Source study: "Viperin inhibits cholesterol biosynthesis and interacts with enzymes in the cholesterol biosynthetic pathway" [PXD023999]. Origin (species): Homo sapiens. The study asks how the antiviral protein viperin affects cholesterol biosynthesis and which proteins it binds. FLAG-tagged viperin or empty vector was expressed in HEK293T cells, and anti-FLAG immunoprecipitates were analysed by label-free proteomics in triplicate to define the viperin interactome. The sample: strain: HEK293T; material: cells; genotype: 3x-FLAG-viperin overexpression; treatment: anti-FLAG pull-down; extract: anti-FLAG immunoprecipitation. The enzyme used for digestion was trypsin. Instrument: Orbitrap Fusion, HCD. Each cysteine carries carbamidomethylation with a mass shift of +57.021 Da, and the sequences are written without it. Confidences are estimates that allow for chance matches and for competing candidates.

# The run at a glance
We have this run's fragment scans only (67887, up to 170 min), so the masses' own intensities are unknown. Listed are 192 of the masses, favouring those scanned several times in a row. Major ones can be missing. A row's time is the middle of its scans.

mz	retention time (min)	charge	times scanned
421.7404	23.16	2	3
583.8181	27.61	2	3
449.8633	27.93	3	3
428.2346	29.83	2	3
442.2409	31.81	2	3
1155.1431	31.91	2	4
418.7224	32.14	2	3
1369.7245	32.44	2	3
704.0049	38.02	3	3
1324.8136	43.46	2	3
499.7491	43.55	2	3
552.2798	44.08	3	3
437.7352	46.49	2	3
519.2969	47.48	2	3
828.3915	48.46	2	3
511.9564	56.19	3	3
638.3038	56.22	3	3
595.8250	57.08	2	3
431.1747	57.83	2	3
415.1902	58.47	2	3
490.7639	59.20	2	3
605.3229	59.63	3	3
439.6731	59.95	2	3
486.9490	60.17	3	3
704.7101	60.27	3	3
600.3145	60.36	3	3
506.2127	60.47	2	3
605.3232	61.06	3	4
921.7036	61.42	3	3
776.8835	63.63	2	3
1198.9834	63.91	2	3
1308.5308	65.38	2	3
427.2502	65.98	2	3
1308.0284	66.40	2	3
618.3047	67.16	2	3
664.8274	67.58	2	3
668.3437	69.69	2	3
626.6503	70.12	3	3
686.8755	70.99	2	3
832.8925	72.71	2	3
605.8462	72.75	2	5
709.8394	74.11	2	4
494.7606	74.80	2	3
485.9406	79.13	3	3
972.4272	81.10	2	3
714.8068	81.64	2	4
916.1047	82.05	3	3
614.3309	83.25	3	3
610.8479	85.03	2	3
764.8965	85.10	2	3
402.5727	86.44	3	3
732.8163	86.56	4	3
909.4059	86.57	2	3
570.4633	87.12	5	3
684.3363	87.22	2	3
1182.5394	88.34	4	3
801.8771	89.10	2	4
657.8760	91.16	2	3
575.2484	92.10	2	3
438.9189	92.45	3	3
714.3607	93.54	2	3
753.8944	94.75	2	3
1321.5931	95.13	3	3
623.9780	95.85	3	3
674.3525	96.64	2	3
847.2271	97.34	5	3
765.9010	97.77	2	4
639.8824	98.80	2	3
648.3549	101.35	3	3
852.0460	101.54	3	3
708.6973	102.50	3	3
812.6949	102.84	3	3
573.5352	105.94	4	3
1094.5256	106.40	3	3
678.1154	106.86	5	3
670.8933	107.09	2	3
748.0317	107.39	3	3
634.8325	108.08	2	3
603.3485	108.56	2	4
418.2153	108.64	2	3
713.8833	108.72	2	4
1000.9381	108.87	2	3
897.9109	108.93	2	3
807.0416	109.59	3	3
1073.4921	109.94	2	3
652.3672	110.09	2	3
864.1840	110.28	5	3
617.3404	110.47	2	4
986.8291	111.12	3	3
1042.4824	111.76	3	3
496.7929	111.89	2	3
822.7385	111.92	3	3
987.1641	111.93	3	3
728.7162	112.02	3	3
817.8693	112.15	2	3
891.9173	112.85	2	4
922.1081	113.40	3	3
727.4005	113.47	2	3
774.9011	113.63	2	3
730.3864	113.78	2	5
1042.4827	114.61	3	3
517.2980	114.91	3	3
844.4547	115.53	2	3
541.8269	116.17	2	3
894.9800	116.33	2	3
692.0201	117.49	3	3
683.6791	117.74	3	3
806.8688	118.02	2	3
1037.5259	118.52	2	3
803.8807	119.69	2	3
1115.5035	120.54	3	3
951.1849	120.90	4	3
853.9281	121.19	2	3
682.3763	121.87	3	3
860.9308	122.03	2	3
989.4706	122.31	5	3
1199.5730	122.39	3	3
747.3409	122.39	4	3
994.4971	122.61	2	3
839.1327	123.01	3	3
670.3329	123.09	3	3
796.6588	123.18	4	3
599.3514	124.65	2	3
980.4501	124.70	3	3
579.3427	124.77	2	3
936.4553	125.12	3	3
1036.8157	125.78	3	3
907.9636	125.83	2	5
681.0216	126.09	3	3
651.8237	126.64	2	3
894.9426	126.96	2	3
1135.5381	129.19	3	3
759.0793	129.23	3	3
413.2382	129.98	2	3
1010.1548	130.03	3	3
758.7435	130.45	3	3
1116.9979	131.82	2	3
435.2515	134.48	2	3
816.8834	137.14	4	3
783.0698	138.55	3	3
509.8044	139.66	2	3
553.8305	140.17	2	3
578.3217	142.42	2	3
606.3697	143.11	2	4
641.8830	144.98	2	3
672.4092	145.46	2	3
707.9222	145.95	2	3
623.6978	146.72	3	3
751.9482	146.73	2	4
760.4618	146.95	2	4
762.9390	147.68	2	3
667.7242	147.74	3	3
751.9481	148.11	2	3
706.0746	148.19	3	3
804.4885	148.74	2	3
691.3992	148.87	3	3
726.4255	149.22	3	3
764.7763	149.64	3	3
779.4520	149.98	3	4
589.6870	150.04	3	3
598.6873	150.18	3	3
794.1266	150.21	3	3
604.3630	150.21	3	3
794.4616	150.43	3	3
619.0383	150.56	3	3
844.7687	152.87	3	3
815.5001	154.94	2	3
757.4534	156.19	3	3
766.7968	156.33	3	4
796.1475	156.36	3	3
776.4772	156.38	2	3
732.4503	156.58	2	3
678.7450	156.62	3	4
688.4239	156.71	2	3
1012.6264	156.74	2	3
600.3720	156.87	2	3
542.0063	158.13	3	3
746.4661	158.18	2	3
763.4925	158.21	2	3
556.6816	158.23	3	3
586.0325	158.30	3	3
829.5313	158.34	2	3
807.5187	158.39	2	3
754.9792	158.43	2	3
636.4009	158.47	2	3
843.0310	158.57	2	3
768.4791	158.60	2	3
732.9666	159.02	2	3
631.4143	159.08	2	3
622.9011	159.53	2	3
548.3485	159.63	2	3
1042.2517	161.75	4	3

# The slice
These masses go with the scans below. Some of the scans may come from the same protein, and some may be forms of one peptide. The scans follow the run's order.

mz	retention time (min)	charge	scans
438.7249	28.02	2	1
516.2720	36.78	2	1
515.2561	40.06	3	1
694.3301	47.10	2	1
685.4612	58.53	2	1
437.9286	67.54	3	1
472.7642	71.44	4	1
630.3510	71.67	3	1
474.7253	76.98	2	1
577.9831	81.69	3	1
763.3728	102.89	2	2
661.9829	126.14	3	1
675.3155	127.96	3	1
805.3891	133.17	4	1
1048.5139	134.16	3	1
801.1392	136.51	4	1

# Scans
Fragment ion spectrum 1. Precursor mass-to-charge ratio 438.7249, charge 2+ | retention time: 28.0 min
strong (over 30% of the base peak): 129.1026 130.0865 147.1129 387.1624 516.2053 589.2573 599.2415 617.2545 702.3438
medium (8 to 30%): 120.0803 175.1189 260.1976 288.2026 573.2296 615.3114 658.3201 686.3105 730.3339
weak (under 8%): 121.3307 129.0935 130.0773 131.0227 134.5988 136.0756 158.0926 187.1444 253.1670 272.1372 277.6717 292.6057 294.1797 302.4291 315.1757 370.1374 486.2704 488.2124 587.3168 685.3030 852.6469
Candidate sequences:
- RDDETIK (0.98)
Source protein: Lipid droplet-associated hydrolase (LDAH, Q9H6V9)
Matched peaks: 147.11: y1 | 260.20: y2 | 272.14: b2 | 387.16: b3 | 516.21: b4 | 617.25: b5 | 730.33: b6 | 129.10: y1-H2O | 130.09: y1-NH3 | 370.14: b3-NH3 | 599.24: b5-H2O | 488.21: a4 | 589.26: a5 | 702.34: a6

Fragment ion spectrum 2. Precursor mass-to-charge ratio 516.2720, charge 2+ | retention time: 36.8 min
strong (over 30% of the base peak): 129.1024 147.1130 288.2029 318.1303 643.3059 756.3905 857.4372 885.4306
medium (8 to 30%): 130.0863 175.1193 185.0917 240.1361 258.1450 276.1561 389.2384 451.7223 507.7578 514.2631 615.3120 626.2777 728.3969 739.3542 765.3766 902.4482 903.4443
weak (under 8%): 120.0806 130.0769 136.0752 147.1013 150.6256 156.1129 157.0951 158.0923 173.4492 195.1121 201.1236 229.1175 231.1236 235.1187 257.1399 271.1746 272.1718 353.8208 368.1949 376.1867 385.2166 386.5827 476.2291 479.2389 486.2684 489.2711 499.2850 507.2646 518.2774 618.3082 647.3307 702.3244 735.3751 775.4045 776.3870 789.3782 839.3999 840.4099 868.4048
Candidate sequences:
- RVEEELEK (0.80)
Source protein: Arginine and glutamate-rich protein 1 (ARGLU1, Q9NWB6), if the peptide is right
Matched peaks: 147.11: y1 | 276.16: y2 | 389.24: y3 | 518.28: y4 | 647.33: y5 | 385.22: b3 | 514.26: b4 | 643.31: b5 | 756.39: b6 | 885.43: b7 | 129.10: y1-H2O | 130.09: y1-NH3 | 258.15: y2-H2O | 368.19: b3-NH3 | 626.28: b5-NH3 | 868.40: b7-NH3 | 486.27: a4 | 615.31: a5 | 728.40: a6 | 857.44: a7 | 507.26: parent-H2O++ | 507.76: parent-NH3++ | 201.12: int VE-CO | 229.12: int VE

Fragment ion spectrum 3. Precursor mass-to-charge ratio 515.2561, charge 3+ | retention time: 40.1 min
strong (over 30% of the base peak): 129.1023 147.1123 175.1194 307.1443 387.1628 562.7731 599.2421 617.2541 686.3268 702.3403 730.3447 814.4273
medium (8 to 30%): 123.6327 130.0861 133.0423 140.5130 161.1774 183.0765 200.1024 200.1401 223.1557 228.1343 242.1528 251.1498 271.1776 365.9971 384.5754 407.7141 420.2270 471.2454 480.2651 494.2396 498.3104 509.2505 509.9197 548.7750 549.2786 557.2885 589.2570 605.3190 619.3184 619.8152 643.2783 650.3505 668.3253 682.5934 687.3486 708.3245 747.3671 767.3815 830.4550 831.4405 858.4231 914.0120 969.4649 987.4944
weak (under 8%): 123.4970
Relative to scan 1, this peptide measures about 667.31 Da heavier. Recurring here: scan 1's b3, b5, b6 and y1.
Candidate sequences:
- RDDETIKEHLCK (0.99)
Source protein: Lipid droplet-associated hydrolase (LDAH, Q9H6V9)
Matched peaks: 147.11: y1 | 307.14: y2 | 420.23: y3 | 557.29: y4 | 686.33: y5 | 814.43: y6 | 407.71: y6++ | 387.16: b3 | 617.25: b5 | 730.34: b6 | 858.42: b7 | 494.24: b8++ | 562.77: b9++ | 619.32: b10++ | 129.10: y1-H2O | 130.09: y1-NH3 | 668.33: y5-H2O | 599.24: b5-H2O | 969.46: b8-H2O | 589.26: a5 | 702.34: a6 | 509.25: parent-H2O+++ | 223.16: int HL-CO | 251.15: int HL | 133.04: Imm-C(cam) | 619.82: b10++ isotope

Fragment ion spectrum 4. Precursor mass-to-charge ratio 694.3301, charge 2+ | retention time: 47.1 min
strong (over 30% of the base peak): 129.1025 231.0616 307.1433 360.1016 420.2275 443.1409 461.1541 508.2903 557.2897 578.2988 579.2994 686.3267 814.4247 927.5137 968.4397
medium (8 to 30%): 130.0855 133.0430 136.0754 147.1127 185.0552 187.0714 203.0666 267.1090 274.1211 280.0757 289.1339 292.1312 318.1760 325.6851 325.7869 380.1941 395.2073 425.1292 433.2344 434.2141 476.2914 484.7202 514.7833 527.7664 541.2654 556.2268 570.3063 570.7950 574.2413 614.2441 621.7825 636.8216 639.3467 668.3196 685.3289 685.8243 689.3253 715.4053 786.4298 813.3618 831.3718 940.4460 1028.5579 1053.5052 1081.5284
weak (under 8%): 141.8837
Compared with scan 3, this peptide measures about 156.10 Da lighter. Shared peaks include scan 3's y1, y2, y3, y4, y5 and y6. Moved by the same mass, divided by the ion's charge: scan 3's b3 to 231.06 (b2 here), b5 to 461.15 (b4 here), b6 to 574.24 (b5 here), b9++ to 484.72 (b8++ here), b10++ to 541.27 (b9++ here).
Candidate sequences:
- DDETIKEHLCK (0.99)
Source protein: Lipid droplet-associated hydrolase (LDAH, Q9H6V9)
Matched peaks: 147.11: y1 | 307.14: y2 | 420.23: y3 | 557.29: y4 | 686.33: y5 | 814.42: y6 | 927.51: y7 | 1028.56: y8 | 514.78: y8++ | 579.30: y9++ | 636.82: y10++ | 231.06: b2 | 360.10: b3 | 461.15: b4 | 574.24: b5 | 831.37: b7 | 968.44: b8 | 484.72: b8++ | 1081.53: b9 | 541.27: b9++ | 129.10: y1-H2O | 130.09: y1-NH3 | 289.13: y2-H2O | 668.32: y5-H2O | 570.31: y9-H2O++ | 570.80: y9-NH3++ | 443.14: b4-H2O | 556.23: b5-H2O | 813.36: b7-H2O | 203.07: a2 | 685.33: parent-H2O++ | 685.82: parent-NH3++ | 267.11: int EH | 274.12: int LC | 380.19: int EHL | 395.21: int KEH | 508.29: int IKEH | 133.04: Imm-C(cam)

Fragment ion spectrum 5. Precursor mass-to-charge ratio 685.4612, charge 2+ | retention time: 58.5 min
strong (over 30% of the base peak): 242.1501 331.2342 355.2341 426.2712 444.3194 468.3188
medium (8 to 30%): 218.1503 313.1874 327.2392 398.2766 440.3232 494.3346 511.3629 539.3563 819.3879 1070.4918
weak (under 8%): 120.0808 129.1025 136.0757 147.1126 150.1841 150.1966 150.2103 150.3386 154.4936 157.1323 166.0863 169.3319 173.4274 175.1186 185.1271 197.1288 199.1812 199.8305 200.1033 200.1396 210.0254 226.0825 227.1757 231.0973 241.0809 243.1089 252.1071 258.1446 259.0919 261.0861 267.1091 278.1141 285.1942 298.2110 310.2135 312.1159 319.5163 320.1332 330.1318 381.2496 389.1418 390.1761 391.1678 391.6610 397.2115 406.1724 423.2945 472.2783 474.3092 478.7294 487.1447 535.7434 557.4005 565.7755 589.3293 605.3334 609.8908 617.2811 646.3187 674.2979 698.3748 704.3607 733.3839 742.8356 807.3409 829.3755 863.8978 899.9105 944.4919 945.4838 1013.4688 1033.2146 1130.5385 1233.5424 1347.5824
Candidate sequences: unidentified

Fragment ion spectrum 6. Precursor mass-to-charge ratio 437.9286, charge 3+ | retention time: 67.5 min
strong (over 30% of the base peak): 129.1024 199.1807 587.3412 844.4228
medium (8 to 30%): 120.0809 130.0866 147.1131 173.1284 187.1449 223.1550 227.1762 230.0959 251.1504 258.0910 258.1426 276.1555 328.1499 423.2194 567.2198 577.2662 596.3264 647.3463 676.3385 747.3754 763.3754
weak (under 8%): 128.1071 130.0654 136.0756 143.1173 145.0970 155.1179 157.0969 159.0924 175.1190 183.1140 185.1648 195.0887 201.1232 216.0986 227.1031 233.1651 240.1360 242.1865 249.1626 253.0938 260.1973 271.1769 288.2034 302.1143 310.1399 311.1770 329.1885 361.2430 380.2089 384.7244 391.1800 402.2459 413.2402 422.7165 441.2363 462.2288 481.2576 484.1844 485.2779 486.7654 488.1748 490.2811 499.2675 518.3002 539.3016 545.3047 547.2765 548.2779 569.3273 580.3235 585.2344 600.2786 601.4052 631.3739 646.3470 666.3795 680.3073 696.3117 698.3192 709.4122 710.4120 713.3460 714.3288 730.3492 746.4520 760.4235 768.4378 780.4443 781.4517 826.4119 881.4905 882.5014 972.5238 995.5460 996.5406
Candidate sequences:
- LLLKPCPETIK (0.99)
Source protein: Lipid droplet-associated hydrolase (LDAH, Q9H6V9)
Matched peaks: 147.11: y1 | 260.20: y2 | 361.24: y3 | 490.28: y4 | 587.34: y5 | 747.38: y6 | 844.42: y7 | 422.72: y7++ | 972.52: y8 | 486.77: y8++ | 227.18: b2 | 129.10: y1-H2O | 130.09: y1-NH3 | 242.19: y2-H2O | 569.33: y5-H2O | 730.35: y6-NH3 | 826.41: y7-H2O | 199.18: a2 | 310.14: int PET-H2O | 328.15: int PET | 441.24: int PETI | 484.18: int PCPE | 499.27: int LKPC | 585.23: int PCPET | 698.32: int PCPETI

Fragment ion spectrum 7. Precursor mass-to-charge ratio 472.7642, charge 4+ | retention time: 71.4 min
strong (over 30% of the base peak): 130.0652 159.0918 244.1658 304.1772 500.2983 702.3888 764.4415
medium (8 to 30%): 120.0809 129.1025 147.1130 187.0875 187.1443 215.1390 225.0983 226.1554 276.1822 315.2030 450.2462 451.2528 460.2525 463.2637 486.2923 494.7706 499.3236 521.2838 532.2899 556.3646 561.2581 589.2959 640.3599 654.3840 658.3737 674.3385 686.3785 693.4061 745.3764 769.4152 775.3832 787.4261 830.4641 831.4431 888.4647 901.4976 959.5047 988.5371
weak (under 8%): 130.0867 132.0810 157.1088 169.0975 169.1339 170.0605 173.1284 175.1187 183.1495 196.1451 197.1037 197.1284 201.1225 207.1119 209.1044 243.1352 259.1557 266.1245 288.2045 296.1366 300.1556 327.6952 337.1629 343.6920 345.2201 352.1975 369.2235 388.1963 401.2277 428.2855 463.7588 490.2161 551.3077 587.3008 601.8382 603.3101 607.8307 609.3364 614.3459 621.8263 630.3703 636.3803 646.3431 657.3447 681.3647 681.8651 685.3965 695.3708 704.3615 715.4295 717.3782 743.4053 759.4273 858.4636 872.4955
Candidate sequences:
- RFPVWTISHAGHALAPK (0.99)
Source protein: Lipid droplet-associated hydrolase (LDAH, Q9H6V9)
Matched peaks: 147.11: y1 | 244.17: y2 | 315.20: y3 | 428.29: y4 | 499.32: y5 | 636.38: y6 | 693.41: y7 | 764.44: y8 | 901.50: y9 | 451.25: y9++ | 988.54: y10 | 494.77: y10++ | 551.31: y11++ | 601.84: y12++ | 304.18: b2 | 401.23: b3 | 500.30: b4 | 686.38: b5 | 343.69: b5++ | 787.43: b6 | 695.37: b12++ | 129.10: y1-H2O | 130.09: y1-NH3 | 226.16: y2-H2O | 769.42: b6-H2O | 276.18: a2 | 759.43: a6 | 169.10: int AP | 169.13: int PV-CO | 173.13: int IS-CO | 187.14: int TI-CO | 197.10: int SH-CO | 197.13: int PV | 201.12: int IS | 209.10: int HA | 215.14: int TI | 225.10: int SH | 266.12: int HAG | 296.14: int SHA | 337.16: int AGHA | 120.08: Imm-F | 159.09: Imm-W

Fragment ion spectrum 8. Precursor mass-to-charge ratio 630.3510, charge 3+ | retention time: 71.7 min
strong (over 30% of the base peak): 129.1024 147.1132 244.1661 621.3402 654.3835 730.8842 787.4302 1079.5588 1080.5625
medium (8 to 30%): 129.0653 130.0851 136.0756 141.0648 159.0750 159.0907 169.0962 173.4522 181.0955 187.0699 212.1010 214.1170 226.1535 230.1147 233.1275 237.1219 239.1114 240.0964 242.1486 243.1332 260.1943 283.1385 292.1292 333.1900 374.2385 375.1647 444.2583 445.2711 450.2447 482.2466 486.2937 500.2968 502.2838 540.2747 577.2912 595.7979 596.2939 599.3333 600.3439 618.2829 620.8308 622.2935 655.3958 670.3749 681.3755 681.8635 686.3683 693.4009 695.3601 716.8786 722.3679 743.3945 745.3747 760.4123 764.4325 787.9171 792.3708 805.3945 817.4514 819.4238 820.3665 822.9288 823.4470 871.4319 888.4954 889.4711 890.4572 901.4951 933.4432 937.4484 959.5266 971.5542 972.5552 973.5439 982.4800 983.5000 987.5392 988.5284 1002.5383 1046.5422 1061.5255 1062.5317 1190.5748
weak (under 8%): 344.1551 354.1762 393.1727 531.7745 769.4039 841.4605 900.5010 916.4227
Candidate sequences:
- RFPVWTISHAGHALAPK as its M+1 isotope (0.99)
Source protein: Lipid droplet-associated hydrolase (LDAH, Q9H6V9)
Matched peaks: 147.11: y1 | 244.17: y2 | 693.40: y7 | 764.43: y8 | 901.50: y9 | 988.53: y10 | 500.30: b4 | 686.37: b5 | 787.43: b6 | 900.50: b7 | 987.54: b8 | 695.36: b12++ | 730.88: b13++ | 822.93: b15++ | 129.10: y1-H2O | 130.09: y1-NH3 | 226.15: y2-H2O | 769.40: b6-H2O | 722.37: b13-NH3++ | 159.09: Imm-W

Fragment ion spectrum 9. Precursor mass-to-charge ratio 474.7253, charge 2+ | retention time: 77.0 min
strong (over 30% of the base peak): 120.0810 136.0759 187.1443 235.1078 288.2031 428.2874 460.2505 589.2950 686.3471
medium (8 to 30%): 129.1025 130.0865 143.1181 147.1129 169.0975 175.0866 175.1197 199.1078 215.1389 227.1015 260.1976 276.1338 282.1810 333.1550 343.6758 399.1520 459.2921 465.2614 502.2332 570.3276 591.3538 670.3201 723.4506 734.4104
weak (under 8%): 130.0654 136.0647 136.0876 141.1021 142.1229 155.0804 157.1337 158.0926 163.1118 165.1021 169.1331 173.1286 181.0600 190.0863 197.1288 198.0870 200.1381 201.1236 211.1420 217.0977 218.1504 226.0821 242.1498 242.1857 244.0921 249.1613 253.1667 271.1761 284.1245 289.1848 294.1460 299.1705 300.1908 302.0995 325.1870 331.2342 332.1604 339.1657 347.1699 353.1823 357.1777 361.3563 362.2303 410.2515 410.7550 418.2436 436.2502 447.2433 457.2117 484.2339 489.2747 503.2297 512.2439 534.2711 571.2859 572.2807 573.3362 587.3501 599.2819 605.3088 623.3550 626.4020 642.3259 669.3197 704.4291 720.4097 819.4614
Candidate sequences:
- DFPEGDIR (0.95)
Source protein: Lipid droplet-associated hydrolase (LDAH, Q9H6V9)
Matched peaks: 175.12: y1 | 288.20: y2 | 460.25: y4 | 589.30: y5 | 686.35: y6 | 343.68: y6++ | 158.09: y1-NH3 | 271.18: y2-NH3 | 571.29: y5-H2O | 669.32: y6-NH3 | 235.11: a2 | 332.16: a3 | 284.12: int PEG | 302.10: int EGD | 399.15: int PEGD | 120.08: Imm-F
Looks chimeric with: QDLYPALK (2+), giving 147.11: y1 | 244.09: b2 | 260.20: y2 | 331.23: y3 | 357.18: b3 | 428.29: y4 | 591.35: y5 | 819.46: y7

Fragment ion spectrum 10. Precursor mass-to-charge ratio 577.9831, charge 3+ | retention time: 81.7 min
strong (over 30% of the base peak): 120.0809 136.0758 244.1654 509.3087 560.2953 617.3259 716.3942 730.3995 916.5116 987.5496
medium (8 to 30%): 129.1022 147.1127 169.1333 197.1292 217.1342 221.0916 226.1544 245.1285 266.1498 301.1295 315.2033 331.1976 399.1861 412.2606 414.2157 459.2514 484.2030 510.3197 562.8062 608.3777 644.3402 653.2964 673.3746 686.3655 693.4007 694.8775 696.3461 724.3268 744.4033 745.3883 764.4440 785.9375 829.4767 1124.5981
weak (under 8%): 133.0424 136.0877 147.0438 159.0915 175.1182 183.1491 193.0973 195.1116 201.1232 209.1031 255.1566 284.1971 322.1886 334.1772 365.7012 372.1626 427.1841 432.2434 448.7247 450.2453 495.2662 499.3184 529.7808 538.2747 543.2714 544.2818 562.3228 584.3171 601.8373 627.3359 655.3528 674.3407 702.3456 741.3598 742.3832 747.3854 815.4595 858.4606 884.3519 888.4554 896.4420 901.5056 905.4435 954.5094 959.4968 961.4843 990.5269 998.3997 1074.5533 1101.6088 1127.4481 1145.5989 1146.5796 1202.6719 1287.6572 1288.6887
Compared with scan 7, the neutral mass is about 156.10 Da lighter. The peaks in common include scan 7's y1, y2, y3, y5, y7, y8, y9 and y12++. Shifted by that mass: that scan's b3 to 245.13 (b2 here).
Candidate sequences:
- FPVWTISHAGHALAPK (0.99)
Source protein: Lipid droplet-associated hydrolase (LDAH, Q9H6V9)
Matched peaks: 147.11: y1 | 244.17: y2 | 315.20: y3 | 499.32: y5 | 693.40: y7 | 764.44: y8 | 901.51: y9 | 1101.61: y11 | 1202.67: y12 | 601.84: y12++ | 694.88: y13++ | 245.13: b2 | 744.40: b6 | 129.10: y1-H2O | 226.15: y2-H2O | 686.37: y13-NH3++ | 217.13: a2 | 322.19: int HAL | 120.08: Imm-F | 159.09: Imm-W
Looks chimeric with: YGLIYHASLVGQTSPK (3+), giving 221.09: b2 | 331.20: y3 | 334.18: b3 | 432.24: y4 | 617.33: y6 | 716.39: y7 | 747.39: b6 | 829.48: y8 | 916.51: y9 | 987.55: y10

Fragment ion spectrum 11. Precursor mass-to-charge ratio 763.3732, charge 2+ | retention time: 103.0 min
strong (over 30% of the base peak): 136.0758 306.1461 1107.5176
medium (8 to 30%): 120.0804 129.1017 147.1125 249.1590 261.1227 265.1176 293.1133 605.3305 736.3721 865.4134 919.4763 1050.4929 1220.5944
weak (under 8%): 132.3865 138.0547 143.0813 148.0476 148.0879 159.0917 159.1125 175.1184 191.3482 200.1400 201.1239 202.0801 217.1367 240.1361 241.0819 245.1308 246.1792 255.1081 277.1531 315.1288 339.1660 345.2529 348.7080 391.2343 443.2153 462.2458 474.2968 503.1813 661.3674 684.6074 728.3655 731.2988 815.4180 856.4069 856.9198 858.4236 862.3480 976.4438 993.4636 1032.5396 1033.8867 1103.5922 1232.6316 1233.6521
Candidate sequences:
- AAYLGGQEMMEVVK (0.99)
Source protein: Lipid droplet-associated hydrolase (LDAH, Q9H6V9)
Matched peaks: 147.11: y1 | 246.18: y2 | 345.25: y3 | 474.30: y4 | 605.33: y5 | 736.37: y6 | 865.41: y7 | 993.46: y8 | 1050.49: y9 | 1107.52: y10 | 1220.59: y11 | 143.08: b2 | 306.15: b3 | 129.10: y1-H2O | 976.44: y8-NH3 | 249.16: int YL-CO | 277.15: int YL | 315.13: int GQE | 136.08: Imm-Y

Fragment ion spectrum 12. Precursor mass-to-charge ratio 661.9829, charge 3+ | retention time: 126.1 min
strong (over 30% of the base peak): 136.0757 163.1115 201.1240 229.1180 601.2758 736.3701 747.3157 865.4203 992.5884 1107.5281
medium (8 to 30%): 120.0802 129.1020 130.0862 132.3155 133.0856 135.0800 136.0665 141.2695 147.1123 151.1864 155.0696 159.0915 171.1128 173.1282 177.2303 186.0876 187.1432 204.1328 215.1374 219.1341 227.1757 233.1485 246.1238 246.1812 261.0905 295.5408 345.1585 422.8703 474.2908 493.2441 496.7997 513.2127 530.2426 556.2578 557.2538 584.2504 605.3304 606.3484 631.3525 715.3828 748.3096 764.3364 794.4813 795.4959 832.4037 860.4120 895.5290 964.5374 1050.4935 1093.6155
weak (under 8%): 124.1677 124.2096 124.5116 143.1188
Compared with scan 11, this peptide measures about 458.20 Da heavier. Recurring here: that scan's y1, y2, y4, y5, y6, y7, y9 and y10. Shifted by that mass: scan 11's b2 to 601.28 (b6 here), b3 to 764.34 (b7 here).
Candidate sequences:
- CLANAAYLGGQEMMEVVK (0.99)
Source protein: Lipid droplet-associated hydrolase (LDAH, Q9H6V9)
Matched peaks: 147.11: y1 | 246.18: y2 | 173.13: y3++ | 474.29: y4 | 605.33: y5 | 736.37: y6 | 865.42: y7 | 1050.49: y9 | 1107.53: y10 | 345.16: b3 | 530.24: b5 | 601.28: b6 | 764.34: b7 | 129.10: y1-H2O | 130.09: y1-NH3 | 513.21: b5-NH3 | 584.25: b6-NH3 | 747.32: b7-NH3 | 246.12: a2 | 143.12: int LG-CO | 171.11: int LG | 186.09: int AN | 201.12: int EV-CO | 229.12: int EV | 261.09: int EM | 136.08: Imm-Y

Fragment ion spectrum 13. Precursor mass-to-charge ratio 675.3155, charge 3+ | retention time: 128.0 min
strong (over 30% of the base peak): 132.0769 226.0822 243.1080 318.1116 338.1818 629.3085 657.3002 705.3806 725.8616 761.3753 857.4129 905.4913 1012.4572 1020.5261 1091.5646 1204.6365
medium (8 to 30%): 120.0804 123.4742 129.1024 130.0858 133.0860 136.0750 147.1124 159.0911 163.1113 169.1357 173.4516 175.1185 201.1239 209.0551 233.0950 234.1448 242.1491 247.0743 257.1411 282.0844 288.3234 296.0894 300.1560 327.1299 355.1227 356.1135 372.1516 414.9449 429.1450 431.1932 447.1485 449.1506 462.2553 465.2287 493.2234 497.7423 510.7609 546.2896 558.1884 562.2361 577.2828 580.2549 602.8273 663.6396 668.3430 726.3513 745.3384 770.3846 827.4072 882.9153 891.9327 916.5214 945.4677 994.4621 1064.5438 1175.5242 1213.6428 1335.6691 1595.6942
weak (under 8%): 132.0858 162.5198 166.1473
Candidate sequences:
- NQEMADMIADSLKDDLSK (0.99)
Source protein: Lipid droplet-associated hydrolase (LDAH, Q9H6V9)
Matched peaks: 147.11: y1 | 234.14: y2 | 462.26: y4 | 577.28: y5 | 705.38: y6 | 905.49: y8 | 1020.53: y9 | 510.76: y9++ | 1091.56: y10 | 546.29: y10++ | 1204.64: y11 | 602.83: y11++ | 1335.67: y12 | 668.34: y12++ | 725.86: y13++ | 761.38: y14++ | 243.11: b2 | 372.15: b3 | 129.10: y1-H2O | 130.09: y1-NH3 | 882.92: y16-NH3++ | 226.08: b2-NH3 | 355.12: b3-NH3 | 300.16: int IAD | 318.11: int MAD | 431.19: int ADMI | 449.15: int MADM

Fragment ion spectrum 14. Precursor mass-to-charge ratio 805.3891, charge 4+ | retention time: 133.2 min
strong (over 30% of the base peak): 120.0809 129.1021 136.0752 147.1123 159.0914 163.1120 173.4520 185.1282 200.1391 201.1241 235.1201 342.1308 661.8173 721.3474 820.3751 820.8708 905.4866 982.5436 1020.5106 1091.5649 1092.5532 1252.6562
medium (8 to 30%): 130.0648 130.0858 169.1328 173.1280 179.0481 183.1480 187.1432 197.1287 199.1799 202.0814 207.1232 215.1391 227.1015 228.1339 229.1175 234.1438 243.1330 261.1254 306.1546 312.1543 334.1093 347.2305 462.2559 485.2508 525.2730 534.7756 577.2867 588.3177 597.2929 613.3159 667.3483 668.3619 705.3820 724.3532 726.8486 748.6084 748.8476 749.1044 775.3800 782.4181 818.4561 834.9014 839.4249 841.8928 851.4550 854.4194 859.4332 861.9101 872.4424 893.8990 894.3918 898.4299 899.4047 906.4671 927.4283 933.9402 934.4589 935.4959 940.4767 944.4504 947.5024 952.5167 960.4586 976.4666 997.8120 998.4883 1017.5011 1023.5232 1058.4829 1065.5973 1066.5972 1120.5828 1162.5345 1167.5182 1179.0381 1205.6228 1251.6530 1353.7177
Candidate sequences:
- NIPHAFITHFNQEMADM(ox)IADSLKDDLSK as its M+1 isotope (0.75)
- NIPHAFITHFNQEM(ox)ADMIADSLKDDLSK as its M+1 isotope (0.20)
Source protein: Lipid droplet-associated hydrolase (LDAH, Q9H6V9)
Matched peaks under the best match: 147.11: y1 | 234.14: y2 | 347.23: y3 | 462.26: y4 | 577.29: y5 | 705.38: y6 | 818.46: y7 | 905.49: y8 | 1020.51: y9 | 1091.56: y10 | 834.90: y15++ | 899.40: y16++ | 1162.53: y20++ | 228.13: b2 | 775.38: b13++ | 933.94: b16++ | 129.10: y1-H2O | 130.09: y1-NH3 | 667.35: y12-H2O++ | 200.14: a2 | 306.15: int PHA | 334.11: int ADM(ox) | 120.08: Imm-F

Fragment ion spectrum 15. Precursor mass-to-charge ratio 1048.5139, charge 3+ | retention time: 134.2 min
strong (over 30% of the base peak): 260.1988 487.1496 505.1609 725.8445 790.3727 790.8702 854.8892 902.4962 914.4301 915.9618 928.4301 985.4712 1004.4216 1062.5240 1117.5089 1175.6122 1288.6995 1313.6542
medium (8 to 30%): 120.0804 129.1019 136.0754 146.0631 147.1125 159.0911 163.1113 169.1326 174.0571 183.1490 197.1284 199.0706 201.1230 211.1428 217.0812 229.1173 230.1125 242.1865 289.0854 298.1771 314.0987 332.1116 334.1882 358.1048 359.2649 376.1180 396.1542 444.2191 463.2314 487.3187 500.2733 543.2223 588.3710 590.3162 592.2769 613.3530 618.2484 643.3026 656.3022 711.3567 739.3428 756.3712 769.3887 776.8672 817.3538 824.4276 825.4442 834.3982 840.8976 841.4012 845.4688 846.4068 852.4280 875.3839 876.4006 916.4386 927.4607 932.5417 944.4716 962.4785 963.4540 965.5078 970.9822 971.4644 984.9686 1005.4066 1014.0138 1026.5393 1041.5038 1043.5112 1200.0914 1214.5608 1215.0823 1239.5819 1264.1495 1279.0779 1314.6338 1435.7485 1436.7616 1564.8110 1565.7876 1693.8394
Candidate sequences:
- (ac)-MDSELKEEIPVHEEFILCGGAETQVLK (0.99)
Source protein: Lipid droplet-associated hydrolase (LDAH, Q9H6V9)
Matched peaks: 147.11: y1 | 260.20: y2 | 359.26: y3 | 487.32: y4 | 588.37: y5 | 845.47: y8 | 902.50: y9 | 1062.52: y10 | 1175.61: y11 | 1288.70: y12 | 1435.75: y13 | 1564.81: y14 | 1693.84: y15 | 915.96: y16++ | 965.51: y17++ | 1014.01: y18++ | 174.06: b1 | 289.09: b2 | 376.12: b3 | 505.16: b4 | 618.25: b5 | 875.38: b7 | 1004.42: b8 | 1117.51: b9 | 1214.56: b10 | 1313.65: b11 | 725.84: b12++ | 790.37: b13++ | 854.89: b14++ | 928.43: b15++ | 984.97: b16++ | 1041.50: b17++ | 129.10: y1-H2O | 242.19: y2-H2O | 358.10: b3-H2O | 487.15: b4-H2O | 146.06: a1 | 169.13: int PV-CO | 183.15: int IP-CO | 197.13: int PV | 199.07: int SE-H2O | 211.14: int IP | 217.08: int SE | 230.11: int TQ | 314.10: int DSE-H2O | 332.11: int DSE | 334.19: int PVH | 396.15: int HEE | 463.23: int PVHE | 500.27: int ELKE | 543.22: int HEEF | 592.28: int PVHEE | 739.34: int PVHEEF | 120.08: Imm-F | 790.87: b13++ isotope | 985.47: b16++ isotope | 1436.76: y13 isotope

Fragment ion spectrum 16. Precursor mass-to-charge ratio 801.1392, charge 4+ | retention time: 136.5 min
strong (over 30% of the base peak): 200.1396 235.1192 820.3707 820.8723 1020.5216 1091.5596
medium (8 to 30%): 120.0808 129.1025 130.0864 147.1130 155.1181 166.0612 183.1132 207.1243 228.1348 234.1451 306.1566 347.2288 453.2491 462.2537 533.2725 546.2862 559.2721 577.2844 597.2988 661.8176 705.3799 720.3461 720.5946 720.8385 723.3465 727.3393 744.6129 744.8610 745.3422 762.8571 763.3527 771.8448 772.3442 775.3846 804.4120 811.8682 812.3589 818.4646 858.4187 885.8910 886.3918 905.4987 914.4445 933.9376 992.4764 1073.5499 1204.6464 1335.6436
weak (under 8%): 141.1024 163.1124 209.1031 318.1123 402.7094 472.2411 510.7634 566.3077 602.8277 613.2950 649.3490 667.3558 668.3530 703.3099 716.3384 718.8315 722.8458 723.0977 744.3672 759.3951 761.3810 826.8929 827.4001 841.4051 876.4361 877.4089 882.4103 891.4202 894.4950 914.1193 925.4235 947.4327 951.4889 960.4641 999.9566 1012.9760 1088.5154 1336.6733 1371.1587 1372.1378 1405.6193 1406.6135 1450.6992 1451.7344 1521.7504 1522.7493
Against scan 13, the neutral mass is about 1177.60 Da heavier. Shared peaks include that scan's y9, y9++, y10, y10++, y11, y11++, y12++ and y14++.
Candidate sequences:
- NIPHAFITHFNQEMADMIADSLKDDLSK (0.99)
Source protein: Lipid droplet-associated hydrolase (LDAH, Q9H6V9)
Matched peaks: 147.11: y1 | 234.15: y2 | 347.23: y3 | 577.28: y5 | 705.38: y6 | 818.46: y7 | 905.50: y8 | 453.25: y8++ | 1020.52: y9 | 510.76: y9++ | 1091.56: y10 | 546.29: y10++ | 1204.65: y11 | 602.83: y11++ | 668.35: y12++ | 1450.70: y13 | 1521.75: y14 | 761.38: y14++ | 826.89: y15++ | 891.42: y16++ | 841.41: y22+++ | 914.12: y24+++ | 228.13: b2 | 462.25: b4 | 894.50: b8 | 775.38: b13++ | 933.94: b16++ | 129.10: y1-H2O | 130.09: y1-NH3 | 559.27: y5-H2O | 1073.55: y10-H2O | 882.41: y16-H2O++ | 925.42: b16-NH3++ | 200.14: a2 | 207.12: int PH-CO | 209.10: int HA | 235.12: int PH | 306.16: int PHA | 318.11: int MAD | 472.24: int LKDD | 566.31: int PHAFI | 667.36: int PHAFIT | 120.08: Imm-F | 827.40: y15++ isotope | 1522.75: y14 isotope

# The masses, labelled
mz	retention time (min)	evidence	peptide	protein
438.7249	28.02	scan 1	RDDETIK	LDAH
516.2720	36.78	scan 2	RVEEELEK (uncertain)	ARGLU1, if the peptide is right
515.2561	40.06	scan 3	RDDETIKEHLCK	LDAH
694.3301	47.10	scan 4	DDETIKEHLCK	LDAH
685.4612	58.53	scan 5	unknown	-
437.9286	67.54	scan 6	LLLKPCPETIK	LDAH
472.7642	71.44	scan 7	RFPVWTISHAGHALAPK	LDAH
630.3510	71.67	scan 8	RFPVWTISHAGHALAPK as its M+1 isotope	LDAH
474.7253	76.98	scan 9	DFPEGDIR	LDAH
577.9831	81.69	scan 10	FPVWTISHAGHALAPK	LDAH
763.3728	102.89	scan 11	AAYLGGQEMMEVVK	LDAH
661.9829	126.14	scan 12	CLANAAYLGGQEMMEVVK	LDAH
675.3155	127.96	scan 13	NQEMADMIADSLKDDLSK	LDAH
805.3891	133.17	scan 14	NIPHAFITHFNQEMADM(ox)IADSLKDDLSK as its M+1 isotope (site uncertain)	LDAH
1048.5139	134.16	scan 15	(ac)-MDSELKEEIPVHEEFILCGGAETQVLK	LDAH
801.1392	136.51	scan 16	NIPHAFITHFNQEMADMIADSLKDDLSK	LDAH

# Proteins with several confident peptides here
- Scans 1, 3, 4, 6, 7, 8, 9, 10, 11, 12, 13, 14, 15 and 16: 12 peptides of Lipid droplet-associated hydrolase (LDAH, Q9H6V9). These scans cover residues 1-27, 74-90, 196-206, 233-262, 285-292 and 297-324 of its 325 residues.